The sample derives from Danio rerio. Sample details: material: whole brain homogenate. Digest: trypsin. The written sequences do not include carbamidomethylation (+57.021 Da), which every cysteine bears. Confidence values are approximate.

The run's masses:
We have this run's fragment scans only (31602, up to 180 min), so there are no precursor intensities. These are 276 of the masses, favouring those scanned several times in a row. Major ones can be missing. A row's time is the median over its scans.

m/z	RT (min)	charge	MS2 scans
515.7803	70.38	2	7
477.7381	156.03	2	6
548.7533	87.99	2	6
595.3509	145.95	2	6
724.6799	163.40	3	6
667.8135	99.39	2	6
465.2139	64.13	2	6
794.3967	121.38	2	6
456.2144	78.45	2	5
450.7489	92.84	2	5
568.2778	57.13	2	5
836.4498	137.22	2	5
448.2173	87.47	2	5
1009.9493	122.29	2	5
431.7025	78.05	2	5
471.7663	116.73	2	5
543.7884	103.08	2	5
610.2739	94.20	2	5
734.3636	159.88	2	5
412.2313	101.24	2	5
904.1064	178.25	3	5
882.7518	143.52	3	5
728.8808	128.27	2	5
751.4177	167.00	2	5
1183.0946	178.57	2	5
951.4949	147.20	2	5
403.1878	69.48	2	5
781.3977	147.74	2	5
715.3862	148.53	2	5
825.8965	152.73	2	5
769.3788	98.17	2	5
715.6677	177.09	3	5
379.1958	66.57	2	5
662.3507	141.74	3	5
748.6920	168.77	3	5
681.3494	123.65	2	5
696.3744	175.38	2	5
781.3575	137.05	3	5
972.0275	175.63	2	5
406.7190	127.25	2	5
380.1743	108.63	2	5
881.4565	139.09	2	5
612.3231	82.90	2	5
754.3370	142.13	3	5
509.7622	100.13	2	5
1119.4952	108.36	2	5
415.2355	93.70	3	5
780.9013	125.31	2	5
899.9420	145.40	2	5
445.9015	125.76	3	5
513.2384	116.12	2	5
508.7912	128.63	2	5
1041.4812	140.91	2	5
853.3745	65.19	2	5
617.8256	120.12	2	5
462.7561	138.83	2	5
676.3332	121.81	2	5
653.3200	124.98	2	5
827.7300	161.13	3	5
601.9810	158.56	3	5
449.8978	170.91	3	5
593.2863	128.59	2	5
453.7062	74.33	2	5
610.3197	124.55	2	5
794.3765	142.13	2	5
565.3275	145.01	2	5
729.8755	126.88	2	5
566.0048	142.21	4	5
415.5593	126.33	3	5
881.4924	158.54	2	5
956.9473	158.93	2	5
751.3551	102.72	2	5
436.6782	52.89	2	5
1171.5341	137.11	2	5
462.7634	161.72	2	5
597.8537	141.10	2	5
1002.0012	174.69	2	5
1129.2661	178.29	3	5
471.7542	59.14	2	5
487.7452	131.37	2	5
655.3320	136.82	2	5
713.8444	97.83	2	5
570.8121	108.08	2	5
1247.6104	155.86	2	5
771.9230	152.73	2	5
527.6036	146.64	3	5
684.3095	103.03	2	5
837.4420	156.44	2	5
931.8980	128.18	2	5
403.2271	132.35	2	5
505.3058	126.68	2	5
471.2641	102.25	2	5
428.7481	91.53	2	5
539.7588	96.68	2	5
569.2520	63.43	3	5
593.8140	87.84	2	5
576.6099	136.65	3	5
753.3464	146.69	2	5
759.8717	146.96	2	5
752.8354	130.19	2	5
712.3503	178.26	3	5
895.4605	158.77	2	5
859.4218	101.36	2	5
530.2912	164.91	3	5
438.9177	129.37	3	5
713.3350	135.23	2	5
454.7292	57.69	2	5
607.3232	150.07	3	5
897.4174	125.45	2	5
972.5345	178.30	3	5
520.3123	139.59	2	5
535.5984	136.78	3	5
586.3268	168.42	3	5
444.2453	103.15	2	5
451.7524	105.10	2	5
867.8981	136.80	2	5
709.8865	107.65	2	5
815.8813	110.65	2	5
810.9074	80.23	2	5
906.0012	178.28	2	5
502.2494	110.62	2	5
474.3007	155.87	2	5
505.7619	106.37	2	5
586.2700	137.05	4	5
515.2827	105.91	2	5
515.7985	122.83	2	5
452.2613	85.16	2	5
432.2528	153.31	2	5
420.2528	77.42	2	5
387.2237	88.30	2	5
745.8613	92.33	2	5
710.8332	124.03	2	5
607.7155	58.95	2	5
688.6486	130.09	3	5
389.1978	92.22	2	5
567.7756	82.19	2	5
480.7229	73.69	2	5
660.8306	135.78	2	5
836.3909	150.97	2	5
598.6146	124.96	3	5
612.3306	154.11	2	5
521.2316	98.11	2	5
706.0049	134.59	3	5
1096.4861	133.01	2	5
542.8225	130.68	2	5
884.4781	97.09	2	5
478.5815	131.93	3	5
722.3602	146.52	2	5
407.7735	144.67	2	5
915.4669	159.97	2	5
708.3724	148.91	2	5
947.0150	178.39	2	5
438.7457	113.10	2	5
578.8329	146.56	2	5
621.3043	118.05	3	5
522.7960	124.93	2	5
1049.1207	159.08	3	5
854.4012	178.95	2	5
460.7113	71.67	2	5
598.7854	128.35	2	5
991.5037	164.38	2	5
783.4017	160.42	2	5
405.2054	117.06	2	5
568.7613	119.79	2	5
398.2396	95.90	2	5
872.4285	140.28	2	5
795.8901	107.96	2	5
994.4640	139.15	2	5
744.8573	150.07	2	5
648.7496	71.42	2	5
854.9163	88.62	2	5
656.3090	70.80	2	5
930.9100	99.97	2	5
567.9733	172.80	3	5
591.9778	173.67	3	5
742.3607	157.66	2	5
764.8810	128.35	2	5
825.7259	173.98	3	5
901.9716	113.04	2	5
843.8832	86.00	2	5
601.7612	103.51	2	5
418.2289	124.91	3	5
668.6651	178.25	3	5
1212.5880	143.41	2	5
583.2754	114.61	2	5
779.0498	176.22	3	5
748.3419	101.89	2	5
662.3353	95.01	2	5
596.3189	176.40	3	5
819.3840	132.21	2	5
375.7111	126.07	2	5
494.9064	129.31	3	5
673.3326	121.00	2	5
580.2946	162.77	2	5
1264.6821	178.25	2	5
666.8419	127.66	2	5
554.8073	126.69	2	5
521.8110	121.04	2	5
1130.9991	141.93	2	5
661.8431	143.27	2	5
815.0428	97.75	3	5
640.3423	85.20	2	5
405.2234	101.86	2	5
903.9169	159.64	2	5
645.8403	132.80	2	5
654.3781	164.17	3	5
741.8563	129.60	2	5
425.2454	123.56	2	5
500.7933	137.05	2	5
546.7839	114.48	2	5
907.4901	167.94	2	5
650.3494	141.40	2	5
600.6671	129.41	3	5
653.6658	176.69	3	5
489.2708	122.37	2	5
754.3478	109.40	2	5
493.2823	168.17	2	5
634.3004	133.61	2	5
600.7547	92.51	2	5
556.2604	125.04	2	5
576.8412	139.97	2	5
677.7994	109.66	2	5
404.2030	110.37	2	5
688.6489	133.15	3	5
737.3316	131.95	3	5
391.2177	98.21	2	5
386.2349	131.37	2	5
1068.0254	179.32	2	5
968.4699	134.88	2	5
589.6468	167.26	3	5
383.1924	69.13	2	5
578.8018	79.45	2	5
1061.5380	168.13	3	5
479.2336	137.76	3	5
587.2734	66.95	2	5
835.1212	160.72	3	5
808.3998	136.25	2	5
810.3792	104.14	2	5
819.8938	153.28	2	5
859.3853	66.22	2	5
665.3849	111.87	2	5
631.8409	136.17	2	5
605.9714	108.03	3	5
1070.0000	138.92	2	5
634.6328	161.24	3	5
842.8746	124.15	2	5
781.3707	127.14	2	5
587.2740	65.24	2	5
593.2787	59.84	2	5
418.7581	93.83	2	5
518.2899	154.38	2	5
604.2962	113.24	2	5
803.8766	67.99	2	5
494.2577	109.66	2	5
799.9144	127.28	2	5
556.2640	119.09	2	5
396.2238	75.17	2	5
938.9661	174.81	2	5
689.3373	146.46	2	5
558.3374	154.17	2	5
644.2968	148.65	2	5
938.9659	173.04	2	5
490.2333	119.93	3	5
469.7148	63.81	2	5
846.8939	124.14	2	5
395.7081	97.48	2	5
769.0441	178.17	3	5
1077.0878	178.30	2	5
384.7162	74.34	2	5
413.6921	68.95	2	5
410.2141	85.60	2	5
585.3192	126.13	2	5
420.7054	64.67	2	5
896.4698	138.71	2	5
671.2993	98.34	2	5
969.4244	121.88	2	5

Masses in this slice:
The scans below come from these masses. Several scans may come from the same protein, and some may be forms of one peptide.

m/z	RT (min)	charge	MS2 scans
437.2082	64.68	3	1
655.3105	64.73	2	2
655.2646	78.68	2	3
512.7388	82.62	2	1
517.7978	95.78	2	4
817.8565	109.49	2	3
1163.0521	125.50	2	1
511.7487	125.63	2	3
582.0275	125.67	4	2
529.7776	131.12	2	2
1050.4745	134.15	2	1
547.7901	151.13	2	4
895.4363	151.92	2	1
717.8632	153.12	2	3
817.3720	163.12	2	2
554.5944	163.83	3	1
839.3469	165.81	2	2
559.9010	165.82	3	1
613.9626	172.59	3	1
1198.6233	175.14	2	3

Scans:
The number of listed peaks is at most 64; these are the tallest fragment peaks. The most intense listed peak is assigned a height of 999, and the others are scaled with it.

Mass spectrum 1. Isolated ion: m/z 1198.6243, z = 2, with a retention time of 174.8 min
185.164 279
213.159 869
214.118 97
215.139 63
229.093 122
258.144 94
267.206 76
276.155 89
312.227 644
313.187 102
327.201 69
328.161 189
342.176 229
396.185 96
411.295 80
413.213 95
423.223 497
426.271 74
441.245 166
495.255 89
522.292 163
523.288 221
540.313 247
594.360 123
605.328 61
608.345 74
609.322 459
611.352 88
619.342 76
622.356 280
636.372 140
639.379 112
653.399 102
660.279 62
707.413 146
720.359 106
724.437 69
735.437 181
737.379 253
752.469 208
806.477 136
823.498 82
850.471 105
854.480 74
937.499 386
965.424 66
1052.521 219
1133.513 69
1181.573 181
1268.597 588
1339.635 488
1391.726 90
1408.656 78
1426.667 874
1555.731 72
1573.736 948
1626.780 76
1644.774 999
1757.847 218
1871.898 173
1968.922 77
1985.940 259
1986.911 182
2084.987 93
Peaks accounted for:
m/z 276.155: y2 +EK
m/z 423.223: y3 +F
m/z 522.292: y4 +V
m/z 609.322: y5 +S
m/z 737.379: y6 +Q
m/z 850.471: y7 +L
m/z 937.499: y8 +S
m/z 1052.521: y9 +D
m/z 1181.573: y10 +E
m/z 1268.597: y11 +S
m/z 1339.635: y12 +A
m/z 1426.667: y13 +S
m/z 1573.736: y14 +F
m/z 1644.774: y15 +A
m/z 1757.847: y16 +L
m/z 1871.898: y17 +N
m/z 1985.940: y18 +N
m/z 213.159: b2 +VL
m/z 312.227: b3 +V
m/z 411.295: b4 +V
m/z 639.379: b6 +NN
m/z 752.469: b7 +L
m/z 823.498: b8 +A
m/z 258.144: y2-18
m/z 720.359: y6-17
m/z 1408.656: y13-18
m/z 1555.731: y14-18
m/z 1968.922: y18-17
m/z 622.356: b6-17
m/z 735.437: b7-17
m/z 806.477: b8-17
m/z 185.164: a2
m/z 214.118: int(VN)
m/z 229.093: int(NN)
m/z 313.187: int(VVN)
m/z 328.161: int(VNN)
m/z 342.176: int(NNL)
m/z 413.213: int(NNLA)
m/z 426.271: int(LVVN)
m/z 441.245: int(VNNL)
Likeliest peptide: VLVVNNLAFSASEDSLQSVFEK
Estimated confidence: 0.99
Next best: -

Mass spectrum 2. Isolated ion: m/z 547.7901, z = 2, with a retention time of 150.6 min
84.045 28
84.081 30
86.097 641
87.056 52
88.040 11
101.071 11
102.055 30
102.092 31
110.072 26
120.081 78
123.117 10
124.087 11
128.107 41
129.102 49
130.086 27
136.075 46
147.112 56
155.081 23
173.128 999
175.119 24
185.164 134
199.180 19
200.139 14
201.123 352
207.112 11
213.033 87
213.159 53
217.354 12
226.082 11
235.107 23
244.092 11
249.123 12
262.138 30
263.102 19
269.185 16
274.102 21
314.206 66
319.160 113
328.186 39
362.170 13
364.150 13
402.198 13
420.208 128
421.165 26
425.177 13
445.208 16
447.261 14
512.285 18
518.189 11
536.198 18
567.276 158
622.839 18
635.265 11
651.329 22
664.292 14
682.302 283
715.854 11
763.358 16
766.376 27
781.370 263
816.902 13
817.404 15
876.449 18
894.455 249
Peaks accounted for:
m/z 147.112: y1 +K
m/z 262.138: y2 +D
m/z 319.160: y3 +G
m/z 420.208: y4 +T
m/z 567.276: y5 +F
m/z 682.302: y6 +D
m/z 781.370: y7 +V
m/z 894.455: y8 +I
m/z 201.123: b2 +SI
m/z 314.206: b3 +I
m/z 129.102: y1-18
m/z 130.086: y1-17
m/z 402.198: y4-18
m/z 664.292: y6-18
m/z 763.358: y7-18
m/z 876.449: y8-18
m/z 173.128: a2
m/z 185.164: int(IV-28)
m/z 213.159: int(IV)
m/z 235.107: int(DF-28)
m/z 249.123: int(FT)
m/z 263.102: int(DF)
m/z 274.102: int(TGD)
m/z 328.186: int(IVD)
m/z 362.170: int(VDF)
m/z 364.150: int(DFT)
m/z 84.081: imm. K-17
m/z 86.097: imm. L/I
m/z 88.040: imm. D
m/z 120.081: imm. F
Likeliest peptide: SIIVDFTGDK
Estimated confidence: 0.99
Next best: -

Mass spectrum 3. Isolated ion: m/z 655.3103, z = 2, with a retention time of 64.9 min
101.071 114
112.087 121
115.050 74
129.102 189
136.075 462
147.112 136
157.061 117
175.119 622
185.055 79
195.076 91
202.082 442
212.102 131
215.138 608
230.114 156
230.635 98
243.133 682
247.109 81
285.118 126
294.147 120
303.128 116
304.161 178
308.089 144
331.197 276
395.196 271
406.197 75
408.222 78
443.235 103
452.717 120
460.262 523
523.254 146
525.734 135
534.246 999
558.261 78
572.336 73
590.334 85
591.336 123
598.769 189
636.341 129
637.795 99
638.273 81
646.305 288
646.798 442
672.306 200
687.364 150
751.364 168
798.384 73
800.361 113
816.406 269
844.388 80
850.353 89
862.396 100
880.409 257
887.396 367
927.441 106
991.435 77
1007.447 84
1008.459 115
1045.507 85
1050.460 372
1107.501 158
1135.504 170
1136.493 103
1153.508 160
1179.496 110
Peaks accounted for:
m/z 175.119: y1 +R
m/z 304.161: y2 +E
m/z 460.262: y3 +R
m/z 452.717: y7^2+
m/z 534.246: y8^2+ +Y
m/z 598.769: y9^2+ +E
m/z 243.133: b2 +LE
m/z 406.197: b3 +Y
m/z 850.353: b7
m/z 1135.504: b9 +RE
m/z 443.235: y3-17
m/z 558.261: y4-17
m/z 672.306: y5-17
m/z 800.361: y6-17
m/z 887.396: y7-17
m/z 1050.460: y8-17
m/z 525.734: y8-17^2+
m/z 1179.496: y9-17
m/z 215.138: a2
m/z 1107.501: a9
m/z 646.305: prec-18^2+
m/z 646.798: prec-17^2+
m/z 101.071: imm. Q
m/z 112.087: imm. R-17
m/z 136.075: imm. Y
Likeliest peptide: LEYSQNDRER
Estimated confidence: 0.99
Next best: -
Probably mixed in: SNTQEDIQTM[Oxidation]K (2+), giving y1 147.112, b2 202.082, y2 294.147, b3 303.128, y3 395.196, y4 523.254, y5 636.341, y6 751.364, y7 880.409, y8 1008.459

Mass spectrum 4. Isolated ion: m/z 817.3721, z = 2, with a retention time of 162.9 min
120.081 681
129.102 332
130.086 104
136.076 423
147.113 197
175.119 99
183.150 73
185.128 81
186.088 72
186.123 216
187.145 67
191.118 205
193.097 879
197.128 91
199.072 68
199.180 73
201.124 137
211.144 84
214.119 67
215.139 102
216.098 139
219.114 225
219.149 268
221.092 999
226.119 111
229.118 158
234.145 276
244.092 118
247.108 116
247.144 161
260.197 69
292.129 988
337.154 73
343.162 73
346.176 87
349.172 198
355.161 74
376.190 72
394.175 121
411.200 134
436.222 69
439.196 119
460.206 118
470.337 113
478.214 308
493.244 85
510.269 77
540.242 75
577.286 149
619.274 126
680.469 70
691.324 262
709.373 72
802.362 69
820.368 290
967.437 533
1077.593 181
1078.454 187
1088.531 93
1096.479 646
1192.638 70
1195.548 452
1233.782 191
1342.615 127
Peaks accounted for:
m/z 147.113: y1 +K
m/z 234.145: y2 +S
m/z 349.172: y3 +D
m/z 478.214: y4 +E
m/z 577.286: y5 +V
m/z 691.324: y6 +N
m/z 820.368: y7 +E
m/z 967.437: y8 +F
m/z 1096.479: y9 +E
m/z 1195.548: y10 +V
m/z 1342.615: y11 +F
m/z 221.092: b2 +GY
m/z 292.129: b3 +A
m/z 439.196: b4 +F
m/z 129.102: y1-18
m/z 130.086: y1-17
m/z 460.206: y4-18
m/z 802.362: y7-18
m/z 193.097: a2
m/z 411.200: a4
m/z 186.123: int(NV-28)
m/z 191.118: int(AF-28)
m/z 201.124: int(VE-28)
m/z 214.119: int(NV)
m/z 216.098: int(EN-28)
m/z 219.114: int(AF)
m/z 219.149: int(FV-28)
m/z 229.118: int(VE)
m/z 244.092: int(EN)
m/z 247.144: int(FV)
m/z 343.162: int(ENV)
m/z 120.081: imm. F
m/z 136.076: imm. Y
Likeliest peptide: GYAFVEFENVEDSK
Estimated confidence: 0.99
Next best: -

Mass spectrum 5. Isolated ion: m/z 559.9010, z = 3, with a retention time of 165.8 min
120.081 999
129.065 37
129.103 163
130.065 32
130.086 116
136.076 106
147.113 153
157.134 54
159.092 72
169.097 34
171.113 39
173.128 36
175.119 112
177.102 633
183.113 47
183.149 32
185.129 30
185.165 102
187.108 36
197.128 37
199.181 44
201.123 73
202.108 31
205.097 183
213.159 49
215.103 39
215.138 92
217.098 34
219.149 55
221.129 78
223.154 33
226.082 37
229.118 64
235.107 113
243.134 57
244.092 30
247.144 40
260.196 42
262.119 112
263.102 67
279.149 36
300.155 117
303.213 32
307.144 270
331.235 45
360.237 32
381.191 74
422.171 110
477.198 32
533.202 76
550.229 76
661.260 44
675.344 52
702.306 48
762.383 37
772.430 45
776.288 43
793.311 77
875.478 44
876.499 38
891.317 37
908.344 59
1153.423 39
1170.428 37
Peaks accounted for:
m/z 147.113: y1 +K
m/z 307.144: y2 +C
m/z 422.171: y3 +D
m/z 550.229: y4 +Q
m/z 793.311: y6 +NE
m/z 908.344: y7 +D
m/z 1170.428: y9 +DF
m/z 205.097: b2 +GF
m/z 262.119: b3 +G
m/z 129.103: y1-18
m/z 130.086: y1-17
m/z 533.202: y4-17
m/z 661.260: y5-18
m/z 776.288: y6-17
m/z 891.317: y7-17
m/z 177.102: a2
m/z 187.108: int(VD-28)
m/z 215.103: int(VD)
m/z 219.149: int(FV-28)
m/z 226.082: int(NE-18)
m/z 235.107: int(DF-28)
m/z 244.092: int(NE)
m/z 247.144: int(FV)
m/z 263.102: int(DF)
m/z 477.198: int(VDFD)
m/z 120.081: imm. F
Likeliest peptide: GFGFVDFDNEQDCK
Estimated confidence: 0.99
Next best: -

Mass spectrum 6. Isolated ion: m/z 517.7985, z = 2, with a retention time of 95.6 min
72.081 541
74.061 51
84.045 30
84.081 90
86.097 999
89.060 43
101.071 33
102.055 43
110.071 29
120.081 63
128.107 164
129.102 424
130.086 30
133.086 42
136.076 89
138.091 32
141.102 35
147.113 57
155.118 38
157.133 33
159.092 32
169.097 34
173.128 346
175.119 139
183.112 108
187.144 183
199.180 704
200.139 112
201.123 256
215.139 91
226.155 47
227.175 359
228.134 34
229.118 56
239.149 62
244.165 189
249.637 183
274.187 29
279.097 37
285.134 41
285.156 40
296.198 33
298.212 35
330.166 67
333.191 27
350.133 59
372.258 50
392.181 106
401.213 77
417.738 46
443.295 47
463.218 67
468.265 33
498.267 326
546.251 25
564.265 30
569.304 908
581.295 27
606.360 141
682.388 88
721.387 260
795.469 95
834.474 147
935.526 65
Peaks accounted for:
m/z 147.113: y1 +K
m/z 244.165: y2 +P
m/z 372.258: y3 +K
m/z 443.295: y4 +A
m/z 606.360: y5 +Y
m/z 721.387: y6 +D
m/z 834.474: y7 +L
m/z 417.738: y7^2+
m/z 935.526: y8 +T
m/z 468.265: y8^2+
m/z 201.123: b2 +VT
m/z 129.102: y1-18
m/z 130.086: y1-17
m/z 226.155: y2-18
m/z 183.112: b2-18
m/z 296.198: b3-18
m/z 173.128: a2
m/z 330.166: int(TLD)
m/z 350.133: int(DYA)
m/z 392.181: int(LDY)
m/z 463.218: int(LDYA)
m/z 72.081: imm. V
m/z 74.061: imm. T
m/z 84.081: imm. K-17
m/z 86.097: imm. L/I
m/z 136.076: imm. Y
Likeliest peptide: VTLDYAKPK
Estimated confidence: 0.99
Next best: -

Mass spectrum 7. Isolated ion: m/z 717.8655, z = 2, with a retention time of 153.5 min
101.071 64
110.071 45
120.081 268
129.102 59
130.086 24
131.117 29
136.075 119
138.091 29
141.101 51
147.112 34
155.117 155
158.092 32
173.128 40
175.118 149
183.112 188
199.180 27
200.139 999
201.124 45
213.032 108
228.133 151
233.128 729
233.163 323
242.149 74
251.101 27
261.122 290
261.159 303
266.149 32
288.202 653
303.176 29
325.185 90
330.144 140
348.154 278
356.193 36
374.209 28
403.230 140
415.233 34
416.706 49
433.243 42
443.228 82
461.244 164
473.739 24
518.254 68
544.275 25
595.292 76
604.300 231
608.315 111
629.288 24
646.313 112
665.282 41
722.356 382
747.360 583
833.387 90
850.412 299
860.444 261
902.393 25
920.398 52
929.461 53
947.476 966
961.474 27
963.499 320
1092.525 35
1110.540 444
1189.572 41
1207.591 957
Peaks accounted for:
m/z 175.118: y1 +R
m/z 288.202: y2 +L
m/z 403.230: y3 +D
m/z 518.254: y4 +D
m/z 646.313: y5 +Q
m/z 747.360: y6 +T
m/z 860.444: y7 +I
m/z 947.476: y8 +S
m/z 1110.540: y9 +Y
m/z 1207.591: y10 +P
m/z 604.300: y10^2+
m/z 228.133: b2 +NL
m/z 325.185: b3 +P
m/z 158.092: y1-17
m/z 629.288: y5-17
m/z 929.461: y8-18
m/z 1092.525: y9-18
m/z 1189.572: y10-18
m/z 595.292: y10-18^2+
m/z 200.139: a2
m/z 173.128: int(SI-28)
m/z 183.112: int(SI-18)
m/z 201.124: int(SI)
m/z 233.128: int(PY-28)
m/z 251.101: int(YS)
m/z 261.122: int(PY)
m/z 330.144: int(PYS-18)
m/z 348.154: int(PYS)
m/z 374.209: int(LPY)
m/z 101.071: imm. Q
m/z 136.075: imm. Y
Likeliest peptide: NLPYSITQDDLR
Estimated confidence: 0.99
Next best: -

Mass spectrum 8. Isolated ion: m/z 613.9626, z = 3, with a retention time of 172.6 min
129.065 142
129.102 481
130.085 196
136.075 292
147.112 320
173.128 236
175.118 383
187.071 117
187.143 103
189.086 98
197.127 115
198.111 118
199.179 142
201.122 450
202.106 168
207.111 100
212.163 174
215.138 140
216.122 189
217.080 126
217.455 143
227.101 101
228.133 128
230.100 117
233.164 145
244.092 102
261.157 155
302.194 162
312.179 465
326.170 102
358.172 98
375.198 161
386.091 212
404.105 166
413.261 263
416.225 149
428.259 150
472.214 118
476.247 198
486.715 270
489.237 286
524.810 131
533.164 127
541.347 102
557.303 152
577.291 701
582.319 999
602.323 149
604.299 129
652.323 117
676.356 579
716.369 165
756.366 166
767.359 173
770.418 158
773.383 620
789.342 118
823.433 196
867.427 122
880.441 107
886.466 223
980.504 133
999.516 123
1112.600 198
Peaks accounted for:
m/z 147.112: y1 +K
m/z 261.157: y2 +N
m/z 375.198: y3 +N
m/z 489.237: y4 +N
m/z 602.323: y5 +L
m/z 716.369: y6 +N
m/z 773.383: y7 +G
m/z 886.466: y8 +L
m/z 217.080: b2 +TD
m/z 129.102: y1-18
m/z 130.085: y1-17
m/z 358.172: y3-17
m/z 472.214: y4-17
m/z 756.366: y7-17
m/z 789.342: b8-18
m/z 189.086: a2
m/z 244.092: int(GEG)
Likeliest peptide: TDGEGFSLFLGNLNNNK
Estimated confidence: 0.90
Next best: -

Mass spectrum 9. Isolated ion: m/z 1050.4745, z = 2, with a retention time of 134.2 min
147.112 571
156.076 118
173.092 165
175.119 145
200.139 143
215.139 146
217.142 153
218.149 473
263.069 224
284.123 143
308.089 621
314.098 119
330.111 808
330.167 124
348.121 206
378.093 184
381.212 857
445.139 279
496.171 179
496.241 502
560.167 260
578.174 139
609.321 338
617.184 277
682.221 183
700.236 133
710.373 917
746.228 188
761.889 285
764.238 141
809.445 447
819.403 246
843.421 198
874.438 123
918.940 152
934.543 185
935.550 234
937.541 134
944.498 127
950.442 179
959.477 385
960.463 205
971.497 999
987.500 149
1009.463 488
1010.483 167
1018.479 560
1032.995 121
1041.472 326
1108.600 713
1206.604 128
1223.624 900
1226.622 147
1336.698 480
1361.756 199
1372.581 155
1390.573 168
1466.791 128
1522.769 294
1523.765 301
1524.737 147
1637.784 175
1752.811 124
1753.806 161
Peaks accounted for:
m/z 147.112: y1 +K
m/z 218.149: y2 +A
m/z 381.212: y3 +Y
m/z 496.241: y4 +D
m/z 609.321: y5 +L
m/z 710.373: y6 +T
m/z 809.445: y7 +V
m/z 937.541: y8 +K
m/z 1108.600: y10 +GN
m/z 1223.624: y11 +D
m/z 1336.698: y12 +I
m/z 1522.769: y14 +GE
m/z 761.889: y14^2+
m/z 1637.784: y15 +D
m/z 819.403: y15^2+
m/z 1752.811: y16 +D
m/z 950.442: y17^2+ +M[Oxidation]
m/z 348.121: b3 +EAM[Oxidation]
m/z 578.174: b5 +DD
m/z 764.238: b7 +GE
m/z 1390.573: b13
m/z 200.139: y2-18
m/z 1206.604: y11-17
m/z 284.123: b3-64
m/z 330.111: b3-18
m/z 445.139: b4-18
m/z 560.167: b5-18
m/z 617.184: b6-18
m/z 700.236: b7-64
m/z 746.228: b7-18
m/z 173.092: a2
m/z 1018.479: prec-64^2+
m/z 1041.472: prec-18^2+
m/z 215.139: int(TL)
m/z 263.069: int(M[Oxidation]D)
m/z 330.167: int(TLD)
m/z 378.093: int(M[Oxidation]DD)
m/z 1523.765: y14 13C
m/z 1753.806: y16 13C
Likeliest peptide: EAM[Oxidation]DDGEIDGNKVTLDYAK
Estimated confidence: 0.99
Next best: -

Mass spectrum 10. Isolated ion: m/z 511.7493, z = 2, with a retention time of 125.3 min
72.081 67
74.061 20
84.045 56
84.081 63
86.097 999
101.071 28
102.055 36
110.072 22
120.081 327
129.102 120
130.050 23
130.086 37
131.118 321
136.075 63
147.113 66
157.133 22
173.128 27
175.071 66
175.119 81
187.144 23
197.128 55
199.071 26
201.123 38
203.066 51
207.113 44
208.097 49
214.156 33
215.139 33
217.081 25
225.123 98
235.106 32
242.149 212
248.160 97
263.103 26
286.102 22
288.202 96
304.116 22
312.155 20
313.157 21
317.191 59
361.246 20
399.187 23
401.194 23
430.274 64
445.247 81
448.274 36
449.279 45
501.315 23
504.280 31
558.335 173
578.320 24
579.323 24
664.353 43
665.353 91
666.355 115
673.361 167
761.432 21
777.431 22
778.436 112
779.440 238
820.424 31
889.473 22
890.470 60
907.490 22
Peaks accounted for:
m/z 175.119: y1 +R
m/z 317.191: y3 +AA
m/z 430.274: y4 +I
m/z 501.315: y5 +A
m/z 558.335: y6 +G
m/z 673.361: y7 +D
m/z 820.424: y8 +F
m/z 203.066: b2 +DS
m/z 175.071: a2
m/z 207.113: int(SF-28)
m/z 235.106: int(SF)
m/z 242.149: int(GAI)
m/z 263.103: int(FD)
m/z 86.097: imm. L/I
m/z 120.081: imm. F
Likeliest peptide: DSFDGAIAAR
Estimated confidence: 0.99
Next best: -

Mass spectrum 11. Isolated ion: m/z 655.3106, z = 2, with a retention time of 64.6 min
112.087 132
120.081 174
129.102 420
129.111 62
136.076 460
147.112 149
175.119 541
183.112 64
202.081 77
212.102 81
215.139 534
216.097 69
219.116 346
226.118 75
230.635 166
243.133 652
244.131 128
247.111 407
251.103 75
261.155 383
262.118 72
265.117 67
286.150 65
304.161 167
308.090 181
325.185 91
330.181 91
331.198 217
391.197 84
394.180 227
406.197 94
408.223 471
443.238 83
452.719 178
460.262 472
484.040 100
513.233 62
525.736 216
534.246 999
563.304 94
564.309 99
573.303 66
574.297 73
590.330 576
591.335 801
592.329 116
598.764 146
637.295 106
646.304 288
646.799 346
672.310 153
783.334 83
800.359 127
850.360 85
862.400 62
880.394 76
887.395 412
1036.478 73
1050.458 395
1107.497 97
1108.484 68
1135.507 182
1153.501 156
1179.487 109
Same precursor as scan 3 and at about the same time. Shared peaks include that scan's b7, b9, y1, y2, y3, y7^2+, y8^2+ and y9^2+.
Peaks accounted for:
m/z 175.119: y1 +R
m/z 304.161: y2 +E
m/z 460.262: y3 +R
m/z 452.719: y7^2+
m/z 534.246: y8^2+ +Y
m/z 598.764: y9^2+ +E
m/z 243.133: b2 +LE
m/z 406.197: b3 +Y
m/z 850.360: b7
m/z 1135.507: b9 +RE
m/z 286.150: y2-18
m/z 443.238: y3-17
m/z 672.310: y5-17
m/z 800.359: y6-17
m/z 887.395: y7-17
m/z 1050.458: y8-17
m/z 525.736: y8-17^2+
m/z 215.139: a2
m/z 646.304: prec-18^2+
m/z 646.799: prec-17^2+
m/z 216.097: int(SQ)
m/z 251.103: int(YS)
m/z 112.087: imm. R-17
m/z 136.076: imm. Y
Likeliest peptide: LEYSQNDRER
Estimated confidence: 0.99
Next best: -

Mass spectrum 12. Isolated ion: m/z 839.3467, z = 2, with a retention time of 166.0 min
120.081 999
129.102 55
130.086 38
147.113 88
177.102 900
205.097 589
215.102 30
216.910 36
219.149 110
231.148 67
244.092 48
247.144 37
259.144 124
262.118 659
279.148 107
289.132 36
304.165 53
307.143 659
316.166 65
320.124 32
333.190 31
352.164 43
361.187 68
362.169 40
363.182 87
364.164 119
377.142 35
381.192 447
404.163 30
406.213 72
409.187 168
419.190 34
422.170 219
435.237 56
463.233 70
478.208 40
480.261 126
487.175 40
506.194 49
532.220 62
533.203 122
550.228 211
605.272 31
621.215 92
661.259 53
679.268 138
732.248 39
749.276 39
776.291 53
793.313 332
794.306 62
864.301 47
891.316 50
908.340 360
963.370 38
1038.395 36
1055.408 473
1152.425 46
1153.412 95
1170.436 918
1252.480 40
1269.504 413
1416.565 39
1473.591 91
The same neutral mass as scan 5, in a different charge state and at about the same time. The peaks in common include that scan's b3, y1, y2, y3, y4, y6, y7 and y9.
Peaks accounted for:
m/z 147.113: y1 +K
m/z 307.143: y2 +C
m/z 422.170: y3 +D
m/z 550.228: y4 +Q
m/z 679.268: y5 +E
m/z 793.313: y6 +N
m/z 908.340: y7 +D
m/z 1055.408: y8 +F
m/z 1170.436: y9 +D
m/z 1269.504: y10 +V
m/z 1416.565: y11 +F
m/z 1473.591: y12 +G
m/z 205.097: b2 +GF
m/z 262.118: b3 +G
m/z 409.187: b4 +F
m/z 129.102: y1-18
m/z 130.086: y1-17
m/z 289.132: y2-18
m/z 404.163: y3-18
m/z 532.220: y4-18
m/z 533.203: y4-17
m/z 661.259: y5-18
m/z 776.291: y6-17
m/z 891.316: y7-17
m/z 1152.425: y9-18
m/z 1153.412: y9-17
m/z 1252.480: y10-17
m/z 605.272: b6-18
m/z 177.102: a2
m/z 381.192: a4
m/z 215.102: int(VD)
m/z 219.149: int(FV-28)
m/z 244.092: int(NE)
m/z 247.144: int(FV)
m/z 304.165: int(GFV)
m/z 352.164: int(FGF)
m/z 362.169: int(FVD)
m/z 377.142: int(FDN)
m/z 419.190: int(GFVD)
m/z 487.175: int(DNEQ)
m/z 120.081: imm. F
Likeliest peptide: GFGFVDFDNEQDCK
Estimated confidence: 0.99
Next best: -

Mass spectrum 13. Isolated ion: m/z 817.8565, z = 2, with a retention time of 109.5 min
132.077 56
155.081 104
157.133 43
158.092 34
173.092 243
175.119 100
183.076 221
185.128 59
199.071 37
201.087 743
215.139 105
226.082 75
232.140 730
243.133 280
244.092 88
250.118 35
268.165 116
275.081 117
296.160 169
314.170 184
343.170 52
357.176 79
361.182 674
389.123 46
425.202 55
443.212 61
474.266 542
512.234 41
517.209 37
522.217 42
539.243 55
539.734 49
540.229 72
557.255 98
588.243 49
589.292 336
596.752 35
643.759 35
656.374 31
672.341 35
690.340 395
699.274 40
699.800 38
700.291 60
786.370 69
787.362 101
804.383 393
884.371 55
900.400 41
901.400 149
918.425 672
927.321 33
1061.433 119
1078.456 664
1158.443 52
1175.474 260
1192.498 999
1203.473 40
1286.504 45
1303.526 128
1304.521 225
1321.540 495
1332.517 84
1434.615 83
Peaks accounted for:
m/z 175.119: y1 +R
m/z 232.140: y2 +G
m/z 361.182: y3 +E
m/z 474.266: y4 +I
m/z 589.292: y5 +D
m/z 690.340: y6 +T
m/z 804.383: y7 +N
m/z 918.425: y8 +N
m/z 1078.456: y9 +C
m/z 539.734: y9^2+
m/z 1192.498: y10 +N
m/z 596.752: y10^2+
m/z 1321.540: y11 +E
m/z 1434.615: y12 +L
m/z 201.087: b2 +EA
m/z 314.170: b3 +L
m/z 443.212: b4 +E
m/z 557.255: b5 +N
m/z 158.092: y1-17
m/z 343.170: y3-18
m/z 786.370: y7-18
m/z 787.362: y7-17
m/z 901.400: y8-17
m/z 1061.433: y9-17
m/z 1175.474: y10-17
m/z 588.243: y10-17^2+
m/z 1303.526: y11-18
m/z 1304.521: y11-17
m/z 183.076: b2-18
m/z 296.160: b3-18
m/z 425.202: b4-18
m/z 539.243: b5-18
m/z 540.229: b5-17
m/z 699.274: b6-18
m/z 173.092: a2
m/z 157.133: int(AL-28)
m/z 185.128: int(AL)
m/z 215.139: int(LE-28)
m/z 226.082: int(EN-18)
m/z 243.133: int(LE)
m/z 244.092: int(EN)
m/z 275.081: int(NC)
m/z 357.176: int(LEN)
m/z 389.123: int(NCN)
m/z 517.209: int(LENC)
Likeliest peptide: EALENCNNTDIEGR
Estimated confidence: 0.99
Next best: -

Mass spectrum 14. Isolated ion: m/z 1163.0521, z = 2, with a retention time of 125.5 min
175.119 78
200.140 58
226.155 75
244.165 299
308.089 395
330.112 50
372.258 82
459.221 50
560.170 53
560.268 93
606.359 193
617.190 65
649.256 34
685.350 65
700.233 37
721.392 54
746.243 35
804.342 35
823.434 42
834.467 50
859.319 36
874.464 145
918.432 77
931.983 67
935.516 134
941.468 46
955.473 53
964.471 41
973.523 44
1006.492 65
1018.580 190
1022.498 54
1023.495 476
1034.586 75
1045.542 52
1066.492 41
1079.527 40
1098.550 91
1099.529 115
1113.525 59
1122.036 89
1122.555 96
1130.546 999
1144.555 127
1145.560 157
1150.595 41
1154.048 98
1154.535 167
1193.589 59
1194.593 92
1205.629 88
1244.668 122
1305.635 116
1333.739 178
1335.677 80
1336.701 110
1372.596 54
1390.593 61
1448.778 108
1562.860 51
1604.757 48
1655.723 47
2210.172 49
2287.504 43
Compared with scan 9, the neutral mass is about 225.16 Da heavier. Shared peaks include scan 9's b13. Shifted by that mass: that scan's y1 to 372.258 (y3 here), y3 to 606.359 (y5 here), y4 to 721.392 (y6 here), y5 to 834.467 (y7 here), y6 to 935.516 (y8 here).
Peaks accounted for:
m/z 244.165: y2 +PK
m/z 372.258: y3 +K
m/z 606.359: y5 +YA
m/z 721.392: y6 +D
m/z 834.467: y7 +L
m/z 935.516: y8 +T
m/z 1034.586: y9 +V
m/z 1333.739: y12 +GNK
m/z 1448.778: y13 +D
m/z 874.464: y16^2+ +GEI
m/z 931.983: y17^2+ +D
m/z 1098.550: y20^2+ +AM[Oxidation]D
m/z 1390.593: b13
m/z 226.155: y2-18
m/z 330.112: b3-18
m/z 560.170: b5-18
m/z 617.190: b6-18
m/z 746.243: b7-18
m/z 859.319: b8-18
m/z 1372.596: b13-18
m/z 1154.048: prec-18^2+
m/z 1154.535: prec-17^2+
Likeliest peptide: EAM[Oxidation]DDGEIDGNKVTLDYAKPK
Estimated confidence: 0.99
Next best: -

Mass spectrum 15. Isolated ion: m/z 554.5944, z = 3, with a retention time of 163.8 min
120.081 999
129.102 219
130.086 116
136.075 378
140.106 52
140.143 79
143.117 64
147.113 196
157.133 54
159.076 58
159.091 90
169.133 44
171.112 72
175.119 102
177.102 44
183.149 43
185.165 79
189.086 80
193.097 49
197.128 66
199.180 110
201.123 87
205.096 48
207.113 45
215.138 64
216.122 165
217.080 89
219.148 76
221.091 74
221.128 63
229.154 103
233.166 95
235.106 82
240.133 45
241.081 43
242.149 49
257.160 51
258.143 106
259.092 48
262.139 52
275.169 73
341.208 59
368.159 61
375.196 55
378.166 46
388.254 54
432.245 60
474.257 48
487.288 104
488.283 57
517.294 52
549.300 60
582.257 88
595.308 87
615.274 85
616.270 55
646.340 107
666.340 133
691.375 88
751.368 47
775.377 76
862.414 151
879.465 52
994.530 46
Peaks accounted for:
m/z 147.113: y1 +K
m/z 275.169: y2 +Q
m/z 388.254: y3 +L
m/z 517.294: y4 +E
m/z 646.340: y5 +E
m/z 775.377: y6 +E
m/z 862.414: y7 +S
m/z 205.096: b2 +FG
m/z 368.159: b3 +Y
m/z 582.257: b5 +VD
m/z 129.102: y1-18
m/z 130.086: y1-17
m/z 257.160: y2-18
m/z 258.143: y2-17
m/z 177.102: a2
m/z 159.076: int(AS)
m/z 189.086: int(SE-28)
m/z 193.097: int(GY-28)
m/z 217.080: int(SE)
m/z 221.091: int(GY)
m/z 241.081: int(EE-18)
m/z 242.149: int(LQ)
m/z 259.092: int(EE)
m/z 378.166: int(YVD)
m/z 120.081: imm. F
m/z 136.075: imm. Y
Likeliest peptide: FGYVDFASEEELQK
Estimated confidence: 0.99
Next best: -

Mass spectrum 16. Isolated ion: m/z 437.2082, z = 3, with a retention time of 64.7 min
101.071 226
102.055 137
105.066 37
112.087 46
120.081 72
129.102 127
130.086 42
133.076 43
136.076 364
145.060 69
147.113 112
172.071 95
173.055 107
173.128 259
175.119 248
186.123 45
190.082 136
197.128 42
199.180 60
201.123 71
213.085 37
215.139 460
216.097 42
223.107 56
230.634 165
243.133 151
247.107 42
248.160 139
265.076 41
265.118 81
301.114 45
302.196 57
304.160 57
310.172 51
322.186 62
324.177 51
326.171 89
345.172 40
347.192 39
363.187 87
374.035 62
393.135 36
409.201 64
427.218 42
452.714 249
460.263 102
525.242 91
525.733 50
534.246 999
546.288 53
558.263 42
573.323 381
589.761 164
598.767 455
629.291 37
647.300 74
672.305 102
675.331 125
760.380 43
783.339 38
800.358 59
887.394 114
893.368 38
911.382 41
Same neutral mass as scan 3, in a different charge state and at about the same time. Shared peaks include that scan's b2, y1, y2, y3, y7^2+, y8^2+ and y9^2+.
Peaks accounted for:
m/z 175.119: y1 +R
m/z 304.160: y2 +E
m/z 460.263: y3 +R
m/z 230.634: y3^2+
m/z 345.172: y5^2+ +ND
m/z 409.201: y6^2+ +Q
m/z 452.714: y7^2+ +S
m/z 534.246: y8^2+ +Y
m/z 598.767: y9^2+ +E
m/z 243.133: b2 +LE
m/z 558.263: y4-17
m/z 672.305: y5-17
m/z 800.358: y6-17
m/z 887.394: y7-17
m/z 525.242: y8-18^2+
m/z 525.733: y8-17^2+
m/z 589.761: y9-18^2+
m/z 215.139: a2
m/z 216.097: int(SQ)
m/z 101.071: imm. Q
m/z 102.055: imm. E
m/z 112.087: imm. R-17
m/z 136.076: imm. Y
Likeliest peptide: LEYSQNDRER
Estimated confidence: 0.99
Next best: -

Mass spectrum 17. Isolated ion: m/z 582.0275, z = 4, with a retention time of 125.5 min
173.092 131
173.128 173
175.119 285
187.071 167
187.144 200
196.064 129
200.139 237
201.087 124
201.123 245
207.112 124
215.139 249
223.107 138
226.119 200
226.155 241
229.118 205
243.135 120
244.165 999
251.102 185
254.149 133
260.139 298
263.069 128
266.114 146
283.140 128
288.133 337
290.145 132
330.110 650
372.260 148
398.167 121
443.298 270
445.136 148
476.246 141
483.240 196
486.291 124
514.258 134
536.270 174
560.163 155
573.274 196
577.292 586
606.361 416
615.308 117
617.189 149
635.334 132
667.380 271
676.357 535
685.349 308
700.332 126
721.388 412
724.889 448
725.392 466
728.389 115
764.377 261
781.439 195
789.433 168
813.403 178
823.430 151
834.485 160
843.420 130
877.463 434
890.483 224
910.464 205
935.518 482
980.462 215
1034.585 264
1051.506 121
The same neutral mass as scan 14, in a different charge state and at about the same time. Shared peaks include that scan's y2, y3, y5, y6, y8 and y9.
Peaks accounted for:
m/z 244.165: y2 +PK
m/z 372.260: y3 +K
m/z 443.298: y4 +A
m/z 606.361: y5 +Y
m/z 721.388: y6 +D
m/z 935.518: y8 +TL
m/z 1034.585: y9 +V
m/z 667.380: y12^2+ +GNK
m/z 724.889: y13^2+ +D
m/z 781.439: y14^2+ +I
m/z 201.087: b2 +EA
m/z 226.155: y2-18
m/z 330.110: b3-18
m/z 445.136: b4-18
m/z 560.163: b5-18
m/z 617.189: b6-18
m/z 173.092: a2
m/z 725.392: y13^2+ 13C
Likeliest peptide: EAM[Oxidation]DDGEIDGNKVTLDYAKPK
Estimated confidence: 0.99
Next best: -
Probably mixed in: TWIEVSGSSAK (2+), giving b2 288.133, y6 536.270, y7 635.334, y8 764.377, y9 877.463

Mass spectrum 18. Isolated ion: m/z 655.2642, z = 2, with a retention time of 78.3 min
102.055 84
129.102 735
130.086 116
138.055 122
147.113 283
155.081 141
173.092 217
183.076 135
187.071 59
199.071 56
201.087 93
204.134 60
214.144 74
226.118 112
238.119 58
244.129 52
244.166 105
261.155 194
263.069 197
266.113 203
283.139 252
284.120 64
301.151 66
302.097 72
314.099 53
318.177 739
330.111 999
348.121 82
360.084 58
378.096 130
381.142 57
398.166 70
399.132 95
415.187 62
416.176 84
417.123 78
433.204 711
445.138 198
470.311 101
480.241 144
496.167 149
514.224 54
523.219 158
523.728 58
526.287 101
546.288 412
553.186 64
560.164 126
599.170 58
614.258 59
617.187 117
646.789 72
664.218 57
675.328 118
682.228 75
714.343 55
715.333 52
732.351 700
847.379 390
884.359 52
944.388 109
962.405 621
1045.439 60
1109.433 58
Against scan 9, the neutral mass is about 790.42 Da lighter. Shared peaks include scan 9's b3 and y1. Shifted by that mass: that scan's y10 to 318.177 (y3 here), y11 to 433.204 (y4 here), y12 to 546.288 (y5 here), y14 to 732.351 (y7 here), y15 to 847.379 (y8 here).
Peaks accounted for:
m/z 147.113: y1 +K
m/z 261.155: y2 +N
m/z 318.177: y3 +G
m/z 433.204: y4 +D
m/z 546.288: y5 +I
m/z 675.328: y6 +E
m/z 732.351: y7 +G
m/z 847.379: y8 +D
m/z 962.405: y9 +D
m/z 1109.433: y10 +M[Oxidation]
m/z 201.087: b2 +EA
m/z 348.121: b3 +M[Oxidation]
m/z 129.102: y1-18
m/z 130.086: y1-17
m/z 244.129: y2-17
m/z 301.151: y3-17
m/z 416.176: y4-17
m/z 714.343: y7-18
m/z 944.388: y9-18
m/z 1045.439: y10-64
m/z 183.076: b2-18
m/z 330.111: b3-18
m/z 445.138: b4-18
m/z 560.164: b5-18
m/z 617.187: b6-18
m/z 102.055: a1
m/z 173.092: a2
m/z 187.071: int(GE)
m/z 263.069: int(M[Oxidation]D)
m/z 302.097: int(DGE)
m/z 378.096: int(M[Oxidation]DD)
m/z 417.123: int(DDGE)
Likeliest peptide: EAM[Oxidation]DDGEIDGNK
Estimated confidence: 0.99
Next best: -

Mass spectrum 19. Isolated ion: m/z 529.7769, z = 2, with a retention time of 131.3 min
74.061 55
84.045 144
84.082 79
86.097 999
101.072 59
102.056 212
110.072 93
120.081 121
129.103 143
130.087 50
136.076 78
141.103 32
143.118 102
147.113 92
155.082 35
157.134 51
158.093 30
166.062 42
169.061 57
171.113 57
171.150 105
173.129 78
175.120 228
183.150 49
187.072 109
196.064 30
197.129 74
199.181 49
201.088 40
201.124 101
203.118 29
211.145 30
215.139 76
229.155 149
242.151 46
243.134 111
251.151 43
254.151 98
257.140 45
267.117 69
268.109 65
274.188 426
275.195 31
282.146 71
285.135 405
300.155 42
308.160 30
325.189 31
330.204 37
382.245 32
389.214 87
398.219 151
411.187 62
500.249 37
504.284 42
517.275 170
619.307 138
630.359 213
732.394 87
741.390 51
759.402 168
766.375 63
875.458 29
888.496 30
Peaks accounted for:
m/z 175.120: y1 +R
m/z 274.188: y2 +V
m/z 389.214: y3 +D
m/z 517.275: y4 +Q
m/z 630.359: y5 +I
m/z 759.402: y6 +E
m/z 187.072: b2 +EG
m/z 300.155: b3 +L
m/z 158.093: y1-17
m/z 500.249: y4-17
m/z 741.390: y6-18
m/z 169.061: b2-18
m/z 282.146: b3-18
m/z 411.187: b4-18
m/z 102.056: a1
m/z 143.118: int(GL-28)
m/z 171.113: int(GL)
m/z 215.139: int(LE-28)
m/z 242.151: int(IQ)
m/z 243.134: int(LE)
m/z 84.045: imm. E-18
m/z 86.097: imm. L/I
m/z 101.072: imm. Q
Likeliest peptide: EGLEIQDVR
Estimated confidence: 0.99
Next best: -

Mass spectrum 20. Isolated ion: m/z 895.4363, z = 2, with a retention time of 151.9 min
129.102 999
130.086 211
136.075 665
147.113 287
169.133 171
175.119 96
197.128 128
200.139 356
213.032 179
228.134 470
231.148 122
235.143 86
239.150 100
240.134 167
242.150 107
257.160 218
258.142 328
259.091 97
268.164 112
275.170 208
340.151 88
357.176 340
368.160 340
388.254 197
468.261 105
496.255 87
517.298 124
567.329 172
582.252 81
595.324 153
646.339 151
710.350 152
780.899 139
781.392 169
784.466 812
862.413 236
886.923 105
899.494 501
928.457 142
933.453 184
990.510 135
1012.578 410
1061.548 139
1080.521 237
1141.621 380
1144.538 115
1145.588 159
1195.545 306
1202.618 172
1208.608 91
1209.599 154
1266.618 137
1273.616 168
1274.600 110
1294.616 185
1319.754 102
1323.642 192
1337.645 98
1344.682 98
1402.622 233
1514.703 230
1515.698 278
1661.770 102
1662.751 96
Compared with scan 15, the neutral mass is about 128.10 Da heavier. Shared peaks include that scan's y1, y2, y3, y4, y5 and y7. Moved by the same mass: that scan's b3 to 496.255 (b4 here), b5 to 710.350 (b6 here).
Peaks accounted for:
m/z 147.113: y1 +K
m/z 275.170: y2 +Q
m/z 388.254: y3 +L
m/z 517.298: y4 +E
m/z 646.339: y5 +E
m/z 862.413: y7 +SE
m/z 933.453: y8 +A
m/z 1080.521: y9 +F
m/z 1195.545: y10 +D
m/z 1294.616: y11 +V
m/z 1514.703: y13 +GY
m/z 1661.770: y14 +F
m/z 496.255: b4
m/z 595.324: b5 +V
m/z 710.350: b6 +D
m/z 928.457: b8 +FA
m/z 1144.538: b10 +SE
m/z 1402.622: b12 +EE
m/z 1515.698: b13 +L
m/z 129.102: y1-18
m/z 130.086: y1-17
m/z 257.160: y2-18
m/z 258.142: y2-17
m/z 468.261: a4
m/z 567.329: a5
m/z 886.923: prec-17^2+
m/z 368.160: int(FGY)
m/z 136.075: imm. Y
Likeliest peptide: KFGYVDFASEEELQK
Estimated confidence: 0.99
Next best: -

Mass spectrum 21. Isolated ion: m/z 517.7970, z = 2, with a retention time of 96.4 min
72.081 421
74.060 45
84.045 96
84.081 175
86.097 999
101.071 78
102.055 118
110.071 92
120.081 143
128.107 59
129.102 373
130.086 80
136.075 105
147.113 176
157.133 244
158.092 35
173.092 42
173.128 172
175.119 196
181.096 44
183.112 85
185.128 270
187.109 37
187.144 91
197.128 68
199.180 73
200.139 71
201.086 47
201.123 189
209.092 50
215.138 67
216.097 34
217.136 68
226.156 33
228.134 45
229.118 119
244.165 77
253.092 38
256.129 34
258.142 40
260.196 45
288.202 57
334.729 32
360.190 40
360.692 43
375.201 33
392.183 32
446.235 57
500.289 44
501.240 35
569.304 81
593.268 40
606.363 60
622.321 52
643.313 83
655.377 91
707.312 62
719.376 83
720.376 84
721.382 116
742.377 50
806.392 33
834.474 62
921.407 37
Same precursor as scan 6. The peaks in common include that scan's b2, y1, y2, y5, y6 and y7.
Peaks accounted for:
m/z 147.113: y1 +K
m/z 244.165: y2 +P
m/z 606.363: y5 +YAK
m/z 721.382: y6 +D
m/z 834.474: y7 +L
m/z 201.123: b2 +VT
m/z 129.102: y1-18
m/z 130.086: y1-17
m/z 226.156: y2-18
m/z 183.112: b2-18
m/z 173.128: a2
m/z 392.183: int(LDY)
m/z 72.081: imm. V
m/z 74.060: imm. T
m/z 84.081: imm. K-17
m/z 86.097: imm. L/I
m/z 136.075: imm. Y
Likeliest peptide: VTLDYAKPK
Estimated confidence: 0.99
Next best: -

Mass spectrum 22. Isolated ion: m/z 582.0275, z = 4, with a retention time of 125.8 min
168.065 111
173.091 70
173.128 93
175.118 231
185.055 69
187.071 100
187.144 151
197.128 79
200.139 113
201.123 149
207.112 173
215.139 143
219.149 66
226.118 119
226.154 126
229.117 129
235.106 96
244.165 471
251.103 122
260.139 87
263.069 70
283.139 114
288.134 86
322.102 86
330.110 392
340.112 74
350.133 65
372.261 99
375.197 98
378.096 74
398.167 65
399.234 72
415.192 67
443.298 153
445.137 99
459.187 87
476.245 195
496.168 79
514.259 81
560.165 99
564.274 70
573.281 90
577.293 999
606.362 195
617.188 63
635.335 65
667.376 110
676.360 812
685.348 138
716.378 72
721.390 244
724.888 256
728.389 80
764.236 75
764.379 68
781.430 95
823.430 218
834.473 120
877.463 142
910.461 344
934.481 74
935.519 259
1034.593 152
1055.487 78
The same precursor as scan 17 and at about the same time. The peaks in common include scan 17's y4, y5, y6, y8, y9, y12^2+, y13^2+ and y14^2+.
Peaks accounted for:
m/z 244.165: y2 +PK
m/z 372.261: y3 +K
m/z 443.298: y4 +A
m/z 606.362: y5 +Y
m/z 721.390: y6 +D
m/z 834.473: y7 +L
m/z 935.519: y8 +T
m/z 1034.593: y9 +V
m/z 667.376: y12^2+ +GNK
m/z 724.888: y13^2+ +D
m/z 781.430: y14^2+ +I
m/z 764.236: b7
m/z 226.154: y2-18
m/z 716.378: y13-17^2+
m/z 330.110: b3-18
m/z 445.137: b4-18
m/z 560.165: b5-18
m/z 617.188: b6-18
m/z 173.091: a2
m/z 350.133: int(DYA)
m/z 378.096: int(M[Oxidation]DD)
m/z 399.234: int(GNKV)
m/z 415.192: int(DGNK)
Likeliest peptide: EAM[Oxidation]DDGEIDGNKVTLDYAKPK
Estimated confidence: 0.99
Next best: -

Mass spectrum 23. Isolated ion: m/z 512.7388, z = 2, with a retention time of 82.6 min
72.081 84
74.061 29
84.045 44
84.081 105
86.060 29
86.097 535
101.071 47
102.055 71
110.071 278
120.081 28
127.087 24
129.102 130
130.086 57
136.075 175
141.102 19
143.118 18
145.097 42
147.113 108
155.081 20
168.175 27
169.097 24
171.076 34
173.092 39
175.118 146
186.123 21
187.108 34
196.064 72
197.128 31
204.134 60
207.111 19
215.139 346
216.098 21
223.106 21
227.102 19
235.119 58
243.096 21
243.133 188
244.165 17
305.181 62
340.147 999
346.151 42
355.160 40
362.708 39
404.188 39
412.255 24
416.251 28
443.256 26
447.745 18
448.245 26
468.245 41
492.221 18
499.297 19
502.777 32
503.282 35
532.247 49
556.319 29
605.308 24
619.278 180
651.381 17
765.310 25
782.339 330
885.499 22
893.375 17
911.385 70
Peaks accounted for:
m/z 175.118: y1 +R
m/z 404.188: y3 +ND
m/z 532.247: y4 +Q
m/z 619.278: y5 +S
m/z 782.339: y6 +Y
m/z 911.385: y7 +E
m/z 243.133: b2 +LE
m/z 765.310: y6-17
m/z 893.375: y7-18
m/z 215.139: a2
m/z 84.045: imm. E-18
m/z 86.097: imm. L/I
m/z 101.071: imm. Q
m/z 102.055: imm. E
m/z 136.075: imm. Y
Likeliest peptide: LEYSQNDR
Estimated confidence: 0.99
Next best: -

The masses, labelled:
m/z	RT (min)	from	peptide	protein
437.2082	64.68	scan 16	LEYSQNDRER	ncl
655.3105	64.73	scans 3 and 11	LEYSQNDRER	ncl
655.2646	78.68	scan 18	EAM[Oxidation]DDGEIDGNK	ncl
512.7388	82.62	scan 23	LEYSQNDR	ncl
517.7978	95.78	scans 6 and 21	VTLDYAKPK	ncl
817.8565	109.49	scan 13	EALENCNNTDIEGR	ncl
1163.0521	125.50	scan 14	EAM[Oxidation]DDGEIDGNKVTLDYAKPK	ncl
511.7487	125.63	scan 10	DSFDGAIAAR	ncl
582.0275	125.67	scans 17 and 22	EAM[Oxidation]DDGEIDGNKVTLDYAKPK	ncl
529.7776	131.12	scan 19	EGLEIQDVR	ncl
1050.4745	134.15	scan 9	EAM[Oxidation]DDGEIDGNKVTLDYAK	ncl
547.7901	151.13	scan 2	SIIVDFTGDK	ncl
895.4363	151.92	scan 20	KFGYVDFASEEELQK	ncl
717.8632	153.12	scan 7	NLPYSITQDDLR	ncl
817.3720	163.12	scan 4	GYAFVEFENVEDSK	ncl
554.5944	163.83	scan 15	FGYVDFASEEELQK	ncl
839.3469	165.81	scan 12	GFGFVDFDNEQDCK	ncl
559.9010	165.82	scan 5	GFGFVDFDNEQDCK	ncl
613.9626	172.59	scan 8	TDGEGFSLFLGNLNNNK	ncl
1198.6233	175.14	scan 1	VLVVNNLAFSASEDSLQSVFEK	ncl

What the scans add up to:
- Scans 1, 2, 3, 4, 5, 6, 7, 8, 9, 10, 11, 12, 13, 14, 15, 16, 17, 18, 19, 20, 21, 22 and 23: 17 peptides of Nucleolin (ncl, F1R6L6). These scans cover residues 282-298, 314-322, 328-342, 383-394, 443-452, 466-487, 502-529, 533-542, 572-581, 593-606 and 610-630 of its 705 residues.